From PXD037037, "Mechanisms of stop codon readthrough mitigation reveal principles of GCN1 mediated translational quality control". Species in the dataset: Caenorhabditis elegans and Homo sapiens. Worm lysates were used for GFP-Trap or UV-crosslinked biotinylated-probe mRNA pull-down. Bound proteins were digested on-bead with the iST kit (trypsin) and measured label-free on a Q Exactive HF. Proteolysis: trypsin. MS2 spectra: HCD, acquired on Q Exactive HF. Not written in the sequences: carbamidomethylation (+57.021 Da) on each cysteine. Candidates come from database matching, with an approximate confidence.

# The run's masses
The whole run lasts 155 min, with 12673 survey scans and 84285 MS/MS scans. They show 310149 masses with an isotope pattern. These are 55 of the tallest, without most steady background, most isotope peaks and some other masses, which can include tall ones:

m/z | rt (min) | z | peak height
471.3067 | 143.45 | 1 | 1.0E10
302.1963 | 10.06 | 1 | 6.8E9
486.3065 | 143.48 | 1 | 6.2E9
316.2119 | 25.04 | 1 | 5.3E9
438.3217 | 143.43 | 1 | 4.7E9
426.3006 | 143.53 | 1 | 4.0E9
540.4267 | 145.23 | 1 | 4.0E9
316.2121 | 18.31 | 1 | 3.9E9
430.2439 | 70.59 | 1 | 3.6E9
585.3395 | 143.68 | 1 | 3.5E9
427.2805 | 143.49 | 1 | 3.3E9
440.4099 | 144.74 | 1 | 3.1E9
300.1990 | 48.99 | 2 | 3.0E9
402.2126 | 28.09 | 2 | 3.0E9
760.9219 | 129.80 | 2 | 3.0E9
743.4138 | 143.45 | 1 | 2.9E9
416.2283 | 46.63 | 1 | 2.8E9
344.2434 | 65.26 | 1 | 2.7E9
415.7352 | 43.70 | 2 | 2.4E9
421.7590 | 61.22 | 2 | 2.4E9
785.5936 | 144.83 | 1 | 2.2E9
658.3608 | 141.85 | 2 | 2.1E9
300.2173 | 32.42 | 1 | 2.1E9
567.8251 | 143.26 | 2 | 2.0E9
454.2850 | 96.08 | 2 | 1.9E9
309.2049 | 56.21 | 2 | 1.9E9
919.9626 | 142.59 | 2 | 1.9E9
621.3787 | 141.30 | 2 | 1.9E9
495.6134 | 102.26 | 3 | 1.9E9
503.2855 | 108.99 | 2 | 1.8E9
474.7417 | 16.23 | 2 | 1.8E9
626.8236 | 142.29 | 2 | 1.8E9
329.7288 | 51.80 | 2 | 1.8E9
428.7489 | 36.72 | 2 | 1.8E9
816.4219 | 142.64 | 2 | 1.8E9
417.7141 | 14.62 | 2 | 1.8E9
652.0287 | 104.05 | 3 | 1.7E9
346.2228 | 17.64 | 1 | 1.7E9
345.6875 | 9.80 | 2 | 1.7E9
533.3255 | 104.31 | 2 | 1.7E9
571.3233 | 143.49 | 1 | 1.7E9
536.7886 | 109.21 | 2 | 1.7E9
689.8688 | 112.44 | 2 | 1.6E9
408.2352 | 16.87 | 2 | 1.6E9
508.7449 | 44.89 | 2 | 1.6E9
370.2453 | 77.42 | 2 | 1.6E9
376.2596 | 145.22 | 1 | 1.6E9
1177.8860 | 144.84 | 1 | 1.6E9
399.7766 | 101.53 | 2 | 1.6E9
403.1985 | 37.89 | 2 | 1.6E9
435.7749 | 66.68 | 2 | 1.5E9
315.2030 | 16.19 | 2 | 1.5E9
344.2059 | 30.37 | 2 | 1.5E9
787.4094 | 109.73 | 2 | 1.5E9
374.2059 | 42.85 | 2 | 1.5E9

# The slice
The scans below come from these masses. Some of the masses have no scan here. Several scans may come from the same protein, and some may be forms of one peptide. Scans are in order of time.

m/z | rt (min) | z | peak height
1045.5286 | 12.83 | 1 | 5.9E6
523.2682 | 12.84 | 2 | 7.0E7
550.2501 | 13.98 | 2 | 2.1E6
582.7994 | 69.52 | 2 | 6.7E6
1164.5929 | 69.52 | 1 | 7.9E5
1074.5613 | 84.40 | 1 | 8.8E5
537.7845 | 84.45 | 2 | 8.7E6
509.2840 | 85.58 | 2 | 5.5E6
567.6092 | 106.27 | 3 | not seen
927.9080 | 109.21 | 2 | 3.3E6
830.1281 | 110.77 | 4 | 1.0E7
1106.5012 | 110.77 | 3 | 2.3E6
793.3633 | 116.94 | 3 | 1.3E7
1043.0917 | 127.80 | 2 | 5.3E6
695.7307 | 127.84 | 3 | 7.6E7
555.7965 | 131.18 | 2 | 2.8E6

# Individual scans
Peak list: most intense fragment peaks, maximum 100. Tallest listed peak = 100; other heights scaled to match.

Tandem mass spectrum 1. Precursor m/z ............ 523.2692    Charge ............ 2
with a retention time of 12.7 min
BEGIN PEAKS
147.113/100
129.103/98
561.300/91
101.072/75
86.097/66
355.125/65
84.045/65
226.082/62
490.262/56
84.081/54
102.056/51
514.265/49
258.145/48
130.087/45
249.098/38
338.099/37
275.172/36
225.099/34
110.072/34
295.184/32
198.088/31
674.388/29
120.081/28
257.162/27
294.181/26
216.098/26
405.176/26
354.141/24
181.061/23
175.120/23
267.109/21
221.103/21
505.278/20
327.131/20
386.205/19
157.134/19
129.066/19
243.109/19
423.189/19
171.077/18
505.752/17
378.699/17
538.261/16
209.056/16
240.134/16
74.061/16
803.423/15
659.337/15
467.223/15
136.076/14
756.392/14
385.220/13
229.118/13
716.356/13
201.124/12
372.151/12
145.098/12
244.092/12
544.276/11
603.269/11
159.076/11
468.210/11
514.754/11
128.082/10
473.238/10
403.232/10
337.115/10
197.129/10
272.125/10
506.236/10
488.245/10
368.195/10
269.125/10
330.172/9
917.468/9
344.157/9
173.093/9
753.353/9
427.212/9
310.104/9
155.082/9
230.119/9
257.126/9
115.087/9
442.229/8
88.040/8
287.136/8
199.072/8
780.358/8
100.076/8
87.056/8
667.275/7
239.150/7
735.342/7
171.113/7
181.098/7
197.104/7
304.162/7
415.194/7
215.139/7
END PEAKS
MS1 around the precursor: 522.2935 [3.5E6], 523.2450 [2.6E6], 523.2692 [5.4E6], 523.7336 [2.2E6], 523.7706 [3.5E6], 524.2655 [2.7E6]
Annotated peaks: 84.045 is imm. E-H2O, 84.081 is imm. K-NH3, 86.097 is imm. L/I, 87.056 is imm. N, 101.072 is a1, 102.056 is imm. E, 129.103 is y1-H2O, 130.087 is y1-NH3, 147.113 is y1, 159.076 is int AS, 198.088 is int SQ-H2O, 216.098 is int SQ, 225.099 is b2-H2O, 226.082 is b2-NH3, 243.109 is b2, 244.092 is int NE, 257.126 is int QQ, 257.162 is y2-H2O, 258.145 is y2-NH3, 269.125 is int ASQ-H2O, 275.172 is y2, 287.136 is int ASQ, 344.157 is a3, 354.141 is b3-H2O, 355.125 is b3-NH3, 372.151 is b3, 385.220 is y3-H2O, 386.205 is y3-NH3, 403.232 is y3, 415.194 is int ASQQ, 467.223 is b4-H2O, 468.210 is b4-NH3, 473.238 is y4-NH3, 490.262 is y4, 514.265 is parent-H2O(2+), 514.754 is parent-NH3(2+), 538.261 is b5-H2O, 544.276 is y5-NH3, 561.300 is y5, 674.388 is y6, 753.353 is b7-H2O, 803.423 is y7, 917.468 is y8
Top candidate: QNELASQQK
Certainty: almost certain, 99%
Competing matches: none
Protein: NADH dehydrogenase [ubiquinone] 1 alpha subcomplex subunit 7 (ndua-7, O02267)

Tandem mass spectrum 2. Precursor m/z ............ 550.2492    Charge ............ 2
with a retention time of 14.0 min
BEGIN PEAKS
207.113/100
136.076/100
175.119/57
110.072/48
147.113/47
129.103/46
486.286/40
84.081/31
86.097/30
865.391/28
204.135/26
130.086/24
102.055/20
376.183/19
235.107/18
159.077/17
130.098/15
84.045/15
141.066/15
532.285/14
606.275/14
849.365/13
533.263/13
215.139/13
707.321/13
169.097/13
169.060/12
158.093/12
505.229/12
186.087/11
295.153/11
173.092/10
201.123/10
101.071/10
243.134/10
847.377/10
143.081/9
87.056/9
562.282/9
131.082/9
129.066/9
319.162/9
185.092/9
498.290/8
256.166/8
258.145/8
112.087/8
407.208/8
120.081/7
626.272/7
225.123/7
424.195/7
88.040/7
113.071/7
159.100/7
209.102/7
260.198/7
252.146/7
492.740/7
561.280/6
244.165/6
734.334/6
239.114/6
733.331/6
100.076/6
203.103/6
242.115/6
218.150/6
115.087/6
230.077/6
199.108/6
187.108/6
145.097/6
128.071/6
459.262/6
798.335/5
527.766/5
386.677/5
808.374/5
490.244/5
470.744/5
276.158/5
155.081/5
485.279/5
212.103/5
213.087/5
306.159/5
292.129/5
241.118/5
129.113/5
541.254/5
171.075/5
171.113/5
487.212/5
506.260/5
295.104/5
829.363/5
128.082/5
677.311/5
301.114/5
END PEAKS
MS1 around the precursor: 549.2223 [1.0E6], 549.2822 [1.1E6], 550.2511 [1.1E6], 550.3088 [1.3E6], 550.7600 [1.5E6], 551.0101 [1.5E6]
Annotated peaks: 84.045 is imm. E-H2O, 84.081 is imm. K-NH3, 88.040 is imm. D, 102.055 is imm. E, 129.103 is y1-H2O, 130.086 is y1-NH3, 136.076 is imm. Y, 147.113 is y1, 187.108 is y2-NH3, 204.135 is y2, 207.113 is a2, 230.077 is int GDG, 235.107 is b2, 292.129 is b3, 319.162 is y3, 376.183 is y4, 424.195 is y9-H2O(2+), 487.212 is y5-H2O, 505.229 is y5, 606.275 is y6, 707.321 is y7, 808.374 is y8, 847.377 is y9-H2O, 865.391 is y9
Top candidate: AYGTTTEGDGK
Certainty: almost certain, 99%
Competing matches: none
Protein: Major sperm protein (tag-267, Q23205)

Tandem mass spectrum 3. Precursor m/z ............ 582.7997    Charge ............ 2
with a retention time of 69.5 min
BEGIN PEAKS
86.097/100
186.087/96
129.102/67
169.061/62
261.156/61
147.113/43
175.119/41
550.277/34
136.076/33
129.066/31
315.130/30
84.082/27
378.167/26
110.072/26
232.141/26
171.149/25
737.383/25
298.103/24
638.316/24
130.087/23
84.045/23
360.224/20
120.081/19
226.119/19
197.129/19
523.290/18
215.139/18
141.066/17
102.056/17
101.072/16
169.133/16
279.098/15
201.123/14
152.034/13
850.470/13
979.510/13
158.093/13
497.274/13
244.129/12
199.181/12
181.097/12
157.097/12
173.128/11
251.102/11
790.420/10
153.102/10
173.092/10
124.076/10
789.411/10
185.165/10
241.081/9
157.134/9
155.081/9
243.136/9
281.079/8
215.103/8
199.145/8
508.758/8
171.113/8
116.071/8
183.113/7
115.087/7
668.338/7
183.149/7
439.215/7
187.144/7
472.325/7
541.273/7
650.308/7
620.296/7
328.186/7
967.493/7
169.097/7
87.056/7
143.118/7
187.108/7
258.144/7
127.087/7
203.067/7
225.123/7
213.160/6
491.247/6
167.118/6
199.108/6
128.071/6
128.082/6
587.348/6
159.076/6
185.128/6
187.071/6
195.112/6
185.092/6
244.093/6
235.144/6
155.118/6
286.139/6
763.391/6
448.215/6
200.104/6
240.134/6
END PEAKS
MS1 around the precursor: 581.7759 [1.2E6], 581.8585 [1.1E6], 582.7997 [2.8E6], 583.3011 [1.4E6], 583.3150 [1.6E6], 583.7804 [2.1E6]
Annotated peaks: 84.045 is imm. E-H2O, 84.082 is imm. K-NH3, 86.097 is imm. L/I, 87.056 is imm. N, 101.072 is imm. Q, 102.056 is imm. E, 129.102 is y1-H2O, 130.087 is y1-NH3, 136.076 is imm. Y, 147.113 is y1, 158.093 is a2, 169.061 is b2-NH3, 186.087 is b2, 244.129 is y2-NH3, 261.156 is y2, 298.103 is b3-NH3, 315.130 is b3, 328.186 is int LVD, 360.224 is y3, 378.167 is int VDY, 491.247 is int LVDY, 523.290 is y4, 638.316 is y5, 737.383 is y6, 850.470 is y7, 979.510 is y8
Top candidate: GQELVDYVNK
Certainty: almost certain, 99%
Competing matches: none
Protein: Peptidase C1A papain C-terminal domain-containing protein (cpr-9, Q20950)

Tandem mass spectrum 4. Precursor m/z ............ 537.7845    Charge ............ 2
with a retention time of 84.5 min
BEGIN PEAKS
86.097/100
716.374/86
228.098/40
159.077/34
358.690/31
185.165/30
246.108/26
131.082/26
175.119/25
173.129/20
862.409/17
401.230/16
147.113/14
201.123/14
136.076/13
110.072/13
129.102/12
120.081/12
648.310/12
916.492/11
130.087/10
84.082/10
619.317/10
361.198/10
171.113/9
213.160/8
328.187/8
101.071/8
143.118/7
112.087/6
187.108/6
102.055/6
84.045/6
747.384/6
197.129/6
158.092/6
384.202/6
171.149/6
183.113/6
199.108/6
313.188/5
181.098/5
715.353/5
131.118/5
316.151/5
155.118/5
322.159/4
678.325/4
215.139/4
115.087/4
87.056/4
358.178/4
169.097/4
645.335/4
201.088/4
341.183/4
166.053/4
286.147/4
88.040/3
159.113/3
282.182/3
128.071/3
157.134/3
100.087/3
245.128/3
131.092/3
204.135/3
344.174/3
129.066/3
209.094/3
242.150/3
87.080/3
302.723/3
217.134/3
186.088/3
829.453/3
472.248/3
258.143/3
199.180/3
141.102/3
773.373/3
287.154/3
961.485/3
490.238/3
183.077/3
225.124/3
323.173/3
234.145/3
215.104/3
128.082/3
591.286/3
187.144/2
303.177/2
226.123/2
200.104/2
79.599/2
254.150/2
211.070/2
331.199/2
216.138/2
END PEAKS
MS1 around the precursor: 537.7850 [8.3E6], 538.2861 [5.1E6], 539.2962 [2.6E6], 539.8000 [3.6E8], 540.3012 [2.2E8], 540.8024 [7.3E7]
Annotated peaks: 84.045 is imm. E-H2O, 86.097 is imm. L/I, 88.040 is imm. D, 102.055 is imm. E, 112.087 is imm. R-NH3, 158.092 is y1-NH3, 175.119 is y1, 185.165 is a2, 213.160 is b2, 258.143 is int VGT, 328.187 is b3, 344.174 is y2-NH3, 361.198 is y2, 490.238 is y3, 591.286 is y4, 648.310 is y5, 747.384 is y6, 862.409 is y7, 961.485 is y8
Top candidate: LVDVGTEWR
Certainty: almost certain, 99%
Competing matches: none
Protein: Transcription initiation factor IIB (ttb-1, O16991)

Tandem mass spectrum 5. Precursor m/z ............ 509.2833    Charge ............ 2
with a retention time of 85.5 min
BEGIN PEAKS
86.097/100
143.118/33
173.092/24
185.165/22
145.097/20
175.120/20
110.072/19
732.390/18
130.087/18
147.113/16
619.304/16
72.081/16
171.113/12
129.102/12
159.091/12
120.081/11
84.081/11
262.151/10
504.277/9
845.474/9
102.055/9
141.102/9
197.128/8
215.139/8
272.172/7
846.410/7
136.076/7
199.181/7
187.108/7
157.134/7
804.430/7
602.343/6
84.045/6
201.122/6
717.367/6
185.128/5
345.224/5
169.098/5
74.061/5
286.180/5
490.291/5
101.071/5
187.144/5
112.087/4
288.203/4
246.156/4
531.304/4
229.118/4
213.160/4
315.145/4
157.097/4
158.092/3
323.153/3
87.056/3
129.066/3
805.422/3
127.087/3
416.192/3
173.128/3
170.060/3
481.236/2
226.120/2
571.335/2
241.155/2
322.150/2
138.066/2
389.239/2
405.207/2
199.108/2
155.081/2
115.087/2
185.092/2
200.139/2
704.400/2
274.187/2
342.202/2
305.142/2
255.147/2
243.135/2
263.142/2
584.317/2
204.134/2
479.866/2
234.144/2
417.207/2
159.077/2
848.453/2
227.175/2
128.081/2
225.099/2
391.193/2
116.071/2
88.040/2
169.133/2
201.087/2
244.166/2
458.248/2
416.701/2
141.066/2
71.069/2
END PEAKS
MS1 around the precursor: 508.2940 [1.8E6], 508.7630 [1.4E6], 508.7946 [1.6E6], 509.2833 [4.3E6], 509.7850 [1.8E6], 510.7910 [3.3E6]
Annotated peaks: 74.061 is a1, 84.045 is imm. E-H2O, 86.097 is imm. L/I, 88.040 is imm. D, 102.055 is imm. E, 112.087 is imm. R-NH3, 145.097 is a2, 155.081 is b2-H2O, 158.092 is y1-NH3, 173.092 is b2, 175.120 is y1, 262.151 is y2, 286.180 is b3, 342.202 is int ILD, 391.193 is y3, 504.277 is y4, 619.304 is y5, 732.390 is y6, 845.474 is y7
Top candidate: TAILDLESR
Certainty: almost certain, 99%
Competing matches: none
Protein: Major sperm protein (tag-267, Q23205)
Probably mixed in: GLEDAWVAR, charge 2, m/z 508.76; its peaks: 171.113 is b2, 246.156 is y2, 345.224 is y3, 531.304 is y4, 602.343 is y5, 717.367 is y6, 846.410 is y7

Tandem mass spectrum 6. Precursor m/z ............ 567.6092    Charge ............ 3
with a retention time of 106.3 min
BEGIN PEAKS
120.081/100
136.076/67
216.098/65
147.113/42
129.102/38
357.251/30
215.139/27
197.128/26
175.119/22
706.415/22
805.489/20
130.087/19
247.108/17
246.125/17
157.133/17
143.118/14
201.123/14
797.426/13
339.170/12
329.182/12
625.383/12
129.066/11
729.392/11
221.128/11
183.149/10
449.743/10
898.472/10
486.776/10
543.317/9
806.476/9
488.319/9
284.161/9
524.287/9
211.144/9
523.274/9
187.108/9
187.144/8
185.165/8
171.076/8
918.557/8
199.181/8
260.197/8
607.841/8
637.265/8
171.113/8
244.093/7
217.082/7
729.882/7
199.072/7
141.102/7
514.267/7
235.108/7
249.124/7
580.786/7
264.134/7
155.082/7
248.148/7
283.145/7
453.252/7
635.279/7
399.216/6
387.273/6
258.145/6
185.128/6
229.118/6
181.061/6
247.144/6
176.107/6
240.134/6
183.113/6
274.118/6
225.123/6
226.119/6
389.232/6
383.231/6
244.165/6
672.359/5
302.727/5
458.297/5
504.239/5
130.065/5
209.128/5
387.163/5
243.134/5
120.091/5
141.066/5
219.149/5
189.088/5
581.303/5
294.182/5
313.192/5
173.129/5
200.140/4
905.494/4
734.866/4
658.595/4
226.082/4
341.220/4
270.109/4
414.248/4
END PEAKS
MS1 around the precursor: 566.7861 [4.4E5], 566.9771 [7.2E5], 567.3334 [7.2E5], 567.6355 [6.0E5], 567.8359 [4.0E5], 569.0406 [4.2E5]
Annotated peaks: 120.081 is imm. F, 136.076 is imm. Y, 175.119 is y1, 264.134 is a2, 274.118 is b2-H2O, 313.192 is y5(2+), 387.273 is y3, 399.216 is y7(2+), 449.743 is y8(2+), 488.319 is y4, 514.267 is y9-H2O(2+), 523.274 is y9(2+), 580.786 is y10(2+), 625.383 is y5, 637.265 is b5-H2O, 797.426 is y7, 898.472 is y8
Top candidate: QYFTDFTGDHTLVR via the M+1 peak
Certainty: highly likely, 95%
Competing matches: none
Protein: Guanine nucleotide-binding protein alpha-12 subunit (gpa-12, Q19572)

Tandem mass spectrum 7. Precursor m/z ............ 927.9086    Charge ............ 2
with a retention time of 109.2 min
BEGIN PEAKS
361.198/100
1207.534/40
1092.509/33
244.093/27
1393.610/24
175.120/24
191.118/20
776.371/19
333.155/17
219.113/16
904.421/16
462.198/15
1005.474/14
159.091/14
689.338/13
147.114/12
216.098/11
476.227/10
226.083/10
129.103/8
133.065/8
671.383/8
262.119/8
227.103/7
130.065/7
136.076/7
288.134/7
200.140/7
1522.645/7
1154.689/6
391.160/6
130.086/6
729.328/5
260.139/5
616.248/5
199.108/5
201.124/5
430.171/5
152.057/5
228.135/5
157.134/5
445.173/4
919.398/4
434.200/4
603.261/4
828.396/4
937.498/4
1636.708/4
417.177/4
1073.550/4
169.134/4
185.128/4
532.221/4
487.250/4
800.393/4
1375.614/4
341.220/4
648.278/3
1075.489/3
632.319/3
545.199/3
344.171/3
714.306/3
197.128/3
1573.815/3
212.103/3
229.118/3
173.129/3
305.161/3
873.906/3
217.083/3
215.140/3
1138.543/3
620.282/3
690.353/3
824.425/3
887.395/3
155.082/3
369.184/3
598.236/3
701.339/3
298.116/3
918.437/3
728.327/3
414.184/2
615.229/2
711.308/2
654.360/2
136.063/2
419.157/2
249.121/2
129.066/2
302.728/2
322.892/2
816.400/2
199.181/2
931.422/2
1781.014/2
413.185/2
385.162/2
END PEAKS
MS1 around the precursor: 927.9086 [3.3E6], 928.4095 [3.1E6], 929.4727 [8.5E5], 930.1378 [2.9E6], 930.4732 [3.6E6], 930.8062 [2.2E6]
Annotated peaks: 159.091 is imm. W, 175.120 is y1, 191.118 is a2, 216.098 is int QS, 219.113 is b2, 226.083 is int NE-H2O, 244.093 is int NE, 262.119 is int FN, 305.161 is a3, 333.155 is b3, 344.171 is y2-NH3, 361.198 is y2, 391.160 is int FNE, 430.171 is int NEW, 434.200 is a4, 445.173 is b4-NH3, 462.198 is b4, 476.227 is y3, 545.199 is int NEWD, 620.282 is a5, 632.319 is y5, 648.278 is b5, 689.338 is y6, 776.371 is y7, 887.395 is y8-NH3, 904.421 is y8, 919.398 is parent-NH3(2+), 1005.474 is y9, 1075.489 is y10-NH3, 1092.509 is y10, 1207.534 is y11, 1375.614 is y12-H2O, 1393.610 is y12, 1522.645 is y13, 1636.708 is y14
Top candidate: AFNEWDSTQSGGVDWR
Certainty: almost certain, 99%
Competing matches: none
Protein: Eukaryotic translation initiation factor 3 subunit D (eif-3.D, P30642)

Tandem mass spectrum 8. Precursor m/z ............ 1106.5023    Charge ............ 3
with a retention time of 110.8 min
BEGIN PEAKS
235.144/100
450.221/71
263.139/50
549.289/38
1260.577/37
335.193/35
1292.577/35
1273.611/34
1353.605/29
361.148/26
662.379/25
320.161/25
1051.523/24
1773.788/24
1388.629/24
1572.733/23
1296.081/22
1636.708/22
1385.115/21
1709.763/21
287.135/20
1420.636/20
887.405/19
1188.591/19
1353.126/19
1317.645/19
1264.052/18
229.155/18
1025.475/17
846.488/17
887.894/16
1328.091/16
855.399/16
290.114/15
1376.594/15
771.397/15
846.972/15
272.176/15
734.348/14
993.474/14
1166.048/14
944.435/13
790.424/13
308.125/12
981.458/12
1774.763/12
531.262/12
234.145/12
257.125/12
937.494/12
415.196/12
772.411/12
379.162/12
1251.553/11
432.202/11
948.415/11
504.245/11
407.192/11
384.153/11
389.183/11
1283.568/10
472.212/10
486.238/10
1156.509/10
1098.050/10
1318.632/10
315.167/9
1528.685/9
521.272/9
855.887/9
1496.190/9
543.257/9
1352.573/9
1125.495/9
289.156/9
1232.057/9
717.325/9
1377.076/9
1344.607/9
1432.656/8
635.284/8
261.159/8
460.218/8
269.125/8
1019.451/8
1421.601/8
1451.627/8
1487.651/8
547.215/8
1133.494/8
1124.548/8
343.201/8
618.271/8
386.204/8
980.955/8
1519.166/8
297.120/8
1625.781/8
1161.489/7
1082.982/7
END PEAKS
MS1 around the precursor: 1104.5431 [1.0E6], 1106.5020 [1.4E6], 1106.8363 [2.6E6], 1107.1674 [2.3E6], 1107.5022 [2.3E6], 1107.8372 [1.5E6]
Annotated peaks: 234.145 is y2, 235.144 is a2, 257.125 is int AAN, 263.139 is b2, 287.135 is int GSAA, 290.114 is int YGS-H2O, 308.125 is int YGS, 320.161 is b3, 335.193 is y3, 379.162 is int YGSA, 389.183 is b4-H2O, 407.192 is b4, 432.202 is y4-H2O, 450.221 is y4, 460.218 is b5-H2O, 531.262 is b6-H2O, 549.289 is y5, 662.379 is y6, 717.325 is b8-NH3, 734.348 is b8, 772.411 is y7-H2O, 790.424 is y7, 855.399 is y15-CH4SO(2+), 887.405 is y15(2+), 937.494 is y8, 993.474 is y17-CH4SO(2+), 1025.475 is y17(2+), 1051.523 is y9, 1082.982 is y18(2+), 1156.509 is y19(2+), 1188.591 is y10, 1232.057 is y21-CH4SO(2+), 1260.577 is y22-CH4SO(2+), 1264.052 is y21(2+), 1283.568 is y22-H2O(2+), 1292.577 is y22(2+), 1317.645 is y11, 1328.091 is y23(2+), 1376.594 is b25-NH3(2+), 1385.115 is b25(2+), 1388.629 is y25-CH4SO(2+), 1420.636 is y25(2+), 1432.656 is y12, 1519.166 is y28-H2O(2+), 1572.733 is y14-CH4SO, 1636.708 is y14, 1773.788 is y15
Top candidate: VYGSAANAGSQFDYIHGM(+15.99)DEHNFQLVDTSK
Certainty: almost certain, 98%
Competing matches: none
Protein: Eukaryotic translation initiation factor 3 subunit D (eif-3.D, P30642)

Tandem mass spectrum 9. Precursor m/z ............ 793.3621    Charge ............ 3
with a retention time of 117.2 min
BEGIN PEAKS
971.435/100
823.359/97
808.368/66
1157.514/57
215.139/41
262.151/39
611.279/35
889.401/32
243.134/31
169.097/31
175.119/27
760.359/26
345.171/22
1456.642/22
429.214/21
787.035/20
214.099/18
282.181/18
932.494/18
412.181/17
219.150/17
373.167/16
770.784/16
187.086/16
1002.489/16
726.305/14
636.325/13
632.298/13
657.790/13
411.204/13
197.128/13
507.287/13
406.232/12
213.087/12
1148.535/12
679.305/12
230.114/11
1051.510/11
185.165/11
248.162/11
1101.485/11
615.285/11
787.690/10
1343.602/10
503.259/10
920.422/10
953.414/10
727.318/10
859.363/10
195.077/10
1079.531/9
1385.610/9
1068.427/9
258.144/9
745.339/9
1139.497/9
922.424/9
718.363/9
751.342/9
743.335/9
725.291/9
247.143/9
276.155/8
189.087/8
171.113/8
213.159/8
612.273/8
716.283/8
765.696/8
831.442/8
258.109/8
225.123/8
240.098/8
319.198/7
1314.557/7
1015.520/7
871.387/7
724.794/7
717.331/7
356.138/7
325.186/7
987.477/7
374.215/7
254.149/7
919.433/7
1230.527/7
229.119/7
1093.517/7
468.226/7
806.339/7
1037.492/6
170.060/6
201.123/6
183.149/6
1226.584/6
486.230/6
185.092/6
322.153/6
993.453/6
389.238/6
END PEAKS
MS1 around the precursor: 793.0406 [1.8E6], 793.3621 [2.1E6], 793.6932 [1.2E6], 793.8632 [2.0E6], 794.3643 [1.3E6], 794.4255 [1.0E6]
Annotated peaks: 175.119 is y1, 219.150 is a2, 247.143 is b2, 258.109 is int DAA, 262.151 is y2, 373.167 is b6(2+), 412.181 is y7(2+), 611.279 is y5, 657.790 is b11(2+), 726.305 is y6, 727.318 is b6-H2O, 745.339 is b6, 787.690 is parent-NH3(3+), 806.339 is y7-NH3, 808.368 is y15-H2O(2+), 823.359 is y7, 922.424 is y8, 953.414 is b8-H2O, 971.435 is b8, 993.453 is y9, 1314.557 is b11, 1385.610 is b12, 1456.642 is b13
Top candidate: VFEMTHPEVEDAAVPDSFDSR
Certainty: almost certain, 99%
Competing matches: none
Protein: Peptidase C1A papain C-terminal domain-containing protein (cpr-9, Q20950)

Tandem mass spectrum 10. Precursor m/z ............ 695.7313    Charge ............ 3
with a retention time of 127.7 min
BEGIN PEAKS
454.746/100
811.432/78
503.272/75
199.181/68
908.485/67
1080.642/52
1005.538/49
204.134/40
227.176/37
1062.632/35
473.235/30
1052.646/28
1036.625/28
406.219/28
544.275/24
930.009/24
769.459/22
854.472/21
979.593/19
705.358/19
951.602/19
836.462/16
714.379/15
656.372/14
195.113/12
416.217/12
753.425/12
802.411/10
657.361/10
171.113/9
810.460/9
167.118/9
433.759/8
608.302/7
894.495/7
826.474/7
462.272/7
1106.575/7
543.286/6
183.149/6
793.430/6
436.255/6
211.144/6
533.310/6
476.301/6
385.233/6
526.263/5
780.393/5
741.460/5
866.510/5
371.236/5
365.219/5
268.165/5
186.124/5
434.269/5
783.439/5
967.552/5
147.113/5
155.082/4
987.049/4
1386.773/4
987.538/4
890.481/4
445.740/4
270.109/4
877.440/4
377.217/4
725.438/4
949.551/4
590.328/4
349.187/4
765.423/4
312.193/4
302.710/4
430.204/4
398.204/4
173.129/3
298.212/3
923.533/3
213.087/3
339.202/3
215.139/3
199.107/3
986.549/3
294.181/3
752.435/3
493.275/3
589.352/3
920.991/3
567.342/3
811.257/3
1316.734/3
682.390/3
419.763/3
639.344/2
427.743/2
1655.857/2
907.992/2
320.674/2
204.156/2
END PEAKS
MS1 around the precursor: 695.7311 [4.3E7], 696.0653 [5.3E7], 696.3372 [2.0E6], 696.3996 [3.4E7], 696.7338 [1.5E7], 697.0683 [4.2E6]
Annotated peaks: 147.113 is y1, 155.082 is int PG, 167.118 is int PP-CO, 171.113 is int GI, 183.149 is int LP-CO, 186.124 is y2-H2O, 195.113 is int PP, 199.107 is int TP, 199.181 is a2, 204.134 is y2, 211.144 is int LP, 213.087 is int PD, 215.139 is int IT, 227.176 is b2, 268.165 is int PGI, 270.109 is int GPD, 294.181 is int PIT-H2O, 298.212 is b3, 312.193 is int PIT, 339.202 is int PGIA, 349.187 is int PPPG, 365.219 is int PPGI, 385.233 is b7(2+), 398.204 is y4-H2O, 406.219 is y9(2+), 416.217 is y4, 430.204 is int ASDR, 433.759 is b8(2+), 436.255 is int PPGIA, 445.740 is y10-H2O(2+), 454.746 is y10(2+), 462.272 is int PPPGI, 473.235 is y5, 493.275 is int PPGIAG, 503.272 is y11(2+), 526.263 is y6-H2O, 533.310 is int PPPGIA, 544.275 is y6, 589.352 is b11(2+), 639.344 is b6-NH3, 656.372 is b6, 657.361 is y7, 714.379 is y8, 741.460 is a7, 752.435 is b7-NH3, 769.459 is b7, 811.432 is y9, 826.474 is b17-H2O(2+), 866.510 is b8, 890.481 is y10-H2O, 894.495 is y18(2+), 908.485 is y10, 930.009 is y19(2+), 951.602 is a9, 979.593 is b9, 986.549 is y20(2+), 987.049 is y20(2+) 13C, 1005.538 is y11, 1052.646 is a10, 1062.632 is b10-H2O, 1080.642 is b10, 1316.734 is y14
Top candidate: LLASDRLPITPPPGIAGPDGK
Certainty: almost certain, 99%
Competing matches: none
Protein: NADH dehydrogenase [ubiquinone] 1 alpha subcomplex subunit 7 (ndua-7, O02267)

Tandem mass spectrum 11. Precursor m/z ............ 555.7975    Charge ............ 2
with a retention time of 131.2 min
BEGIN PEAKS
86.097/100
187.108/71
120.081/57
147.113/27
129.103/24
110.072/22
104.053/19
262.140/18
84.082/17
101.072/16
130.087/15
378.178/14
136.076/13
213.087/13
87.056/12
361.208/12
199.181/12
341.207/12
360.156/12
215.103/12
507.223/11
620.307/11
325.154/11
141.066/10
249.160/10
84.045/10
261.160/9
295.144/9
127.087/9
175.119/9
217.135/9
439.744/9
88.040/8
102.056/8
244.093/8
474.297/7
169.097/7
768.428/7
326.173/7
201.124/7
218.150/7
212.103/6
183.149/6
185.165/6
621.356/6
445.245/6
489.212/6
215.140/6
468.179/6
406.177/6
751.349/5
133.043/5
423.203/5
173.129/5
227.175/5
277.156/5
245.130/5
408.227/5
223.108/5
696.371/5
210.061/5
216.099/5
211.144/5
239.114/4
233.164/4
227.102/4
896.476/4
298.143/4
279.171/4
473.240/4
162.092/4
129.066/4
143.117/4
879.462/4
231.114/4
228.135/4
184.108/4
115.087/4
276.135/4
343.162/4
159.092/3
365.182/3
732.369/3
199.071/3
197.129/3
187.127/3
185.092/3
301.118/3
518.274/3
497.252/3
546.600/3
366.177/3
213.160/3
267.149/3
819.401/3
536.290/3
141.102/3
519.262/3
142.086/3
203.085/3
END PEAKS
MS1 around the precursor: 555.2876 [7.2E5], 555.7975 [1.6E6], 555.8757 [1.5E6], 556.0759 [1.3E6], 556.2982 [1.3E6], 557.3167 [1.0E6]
Annotated peaks: 84.045 is imm. Q-NH3, 84.082 is imm. K-NH3, 86.097 is imm. L/I, 88.040 is a1, 101.072 is imm. Q, 120.081 is imm. F, 129.103 is y1-H2O, 130.087 is y1-NH3, 147.113 is y1, 185.165 is int LV-CO, 187.108 is a2, 213.160 is int LV, 215.103 is b2, 228.135 is int VQ, 233.164 is int FL-CO, 261.160 is int FL, 262.140 is y2, 267.149 is int FF-CO, 276.135 is int QF, 295.144 is int FF, 325.154 is b3-H2O, 343.162 is b3, 361.208 is y3, 408.227 is int FFL, 423.203 is int QFF, 439.744 is y7-H2O(2+), 474.297 is y4, 536.290 is int QFFL, 621.356 is y5, 732.369 is b6-H2O, 768.428 is y6, 879.462 is y7-NH3, 896.476 is y7
Top candidate: DVQFFLVDK
Certainty: almost certain, 99%
Competing matches: none
Protein: Guanine nucleotide-binding protein alpha-12 subunit (gpa-12, Q19572)

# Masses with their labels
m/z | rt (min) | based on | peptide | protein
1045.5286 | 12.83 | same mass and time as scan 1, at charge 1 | QNELASQQK | ndua-7
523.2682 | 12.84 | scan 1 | QNELASQQK | ndua-7
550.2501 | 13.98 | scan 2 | AYGTTTEGDGK | tag-267
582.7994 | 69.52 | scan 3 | GQELVDYVNK | cpr-9
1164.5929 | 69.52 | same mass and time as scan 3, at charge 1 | GQELVDYVNK | cpr-9
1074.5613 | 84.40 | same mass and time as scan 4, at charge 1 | LVDVGTEWR | ttb-1
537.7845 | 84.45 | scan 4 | LVDVGTEWR | ttb-1
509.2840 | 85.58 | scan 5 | TAILDLESR | tag-267
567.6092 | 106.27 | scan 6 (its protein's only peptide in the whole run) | QYFTDFTGDHTLVR via the M+1 peak | gpa-12 (rests on one peptide)
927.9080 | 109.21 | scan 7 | AFNEWDSTQSGGVDWR | eif-3.D
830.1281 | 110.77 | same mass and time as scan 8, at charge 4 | VYGSAANAGSQFDYIHGM(+15.99)DEHNFQLVDTSK | eif-3.D
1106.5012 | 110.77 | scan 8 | VYGSAANAGSQFDYIHGM(+15.99)DEHNFQLVDTSK | eif-3.D
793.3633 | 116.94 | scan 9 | VFEMTHPEVEDAAVPDSFDSR | cpr-9
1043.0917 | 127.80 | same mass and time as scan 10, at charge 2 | LLASDRLPITPPPGIAGPDGK | ndua-7
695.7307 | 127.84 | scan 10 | LLASDRLPITPPPGIAGPDGK | ndua-7
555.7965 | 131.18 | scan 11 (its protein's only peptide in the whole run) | DVQFFLVDK | gpa-12 (rests on one peptide)

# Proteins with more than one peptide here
- Scans 1 and 10: 2 peptides of NADH dehydrogenase [ubiquinone] 1 alpha subcomplex subunit 7 (ndua-7, O02267). These scans cover residues 27-47 and 143-151 of its 168 residues.
- Scans 2 and 5: 2 peptides of Major sperm protein (tag-267, Q23205). These scans cover residues 160-168 and 174-184 of its 196 residues.
- Scans 3 and 9: 2 peptides of Peptidase C1A papain C-terminal domain-containing protein (cpr-9, Q20950). These scans cover residues 37-46 and 84-104 of its 351 residues.
- Scans 6 and 11: 2 peptides of Guanine nucleotide-binding protein alpha-12 subunit (gpa-12, Q19572). These scans cover residues 286-308 of its 355 residues.
- Scans 7 and 8: 2 peptides of Eukaryotic translation initiation factor 3 subunit D (eif-3.D, P30642). These scans cover residues 66-95 and 422-437 of its 570 residues.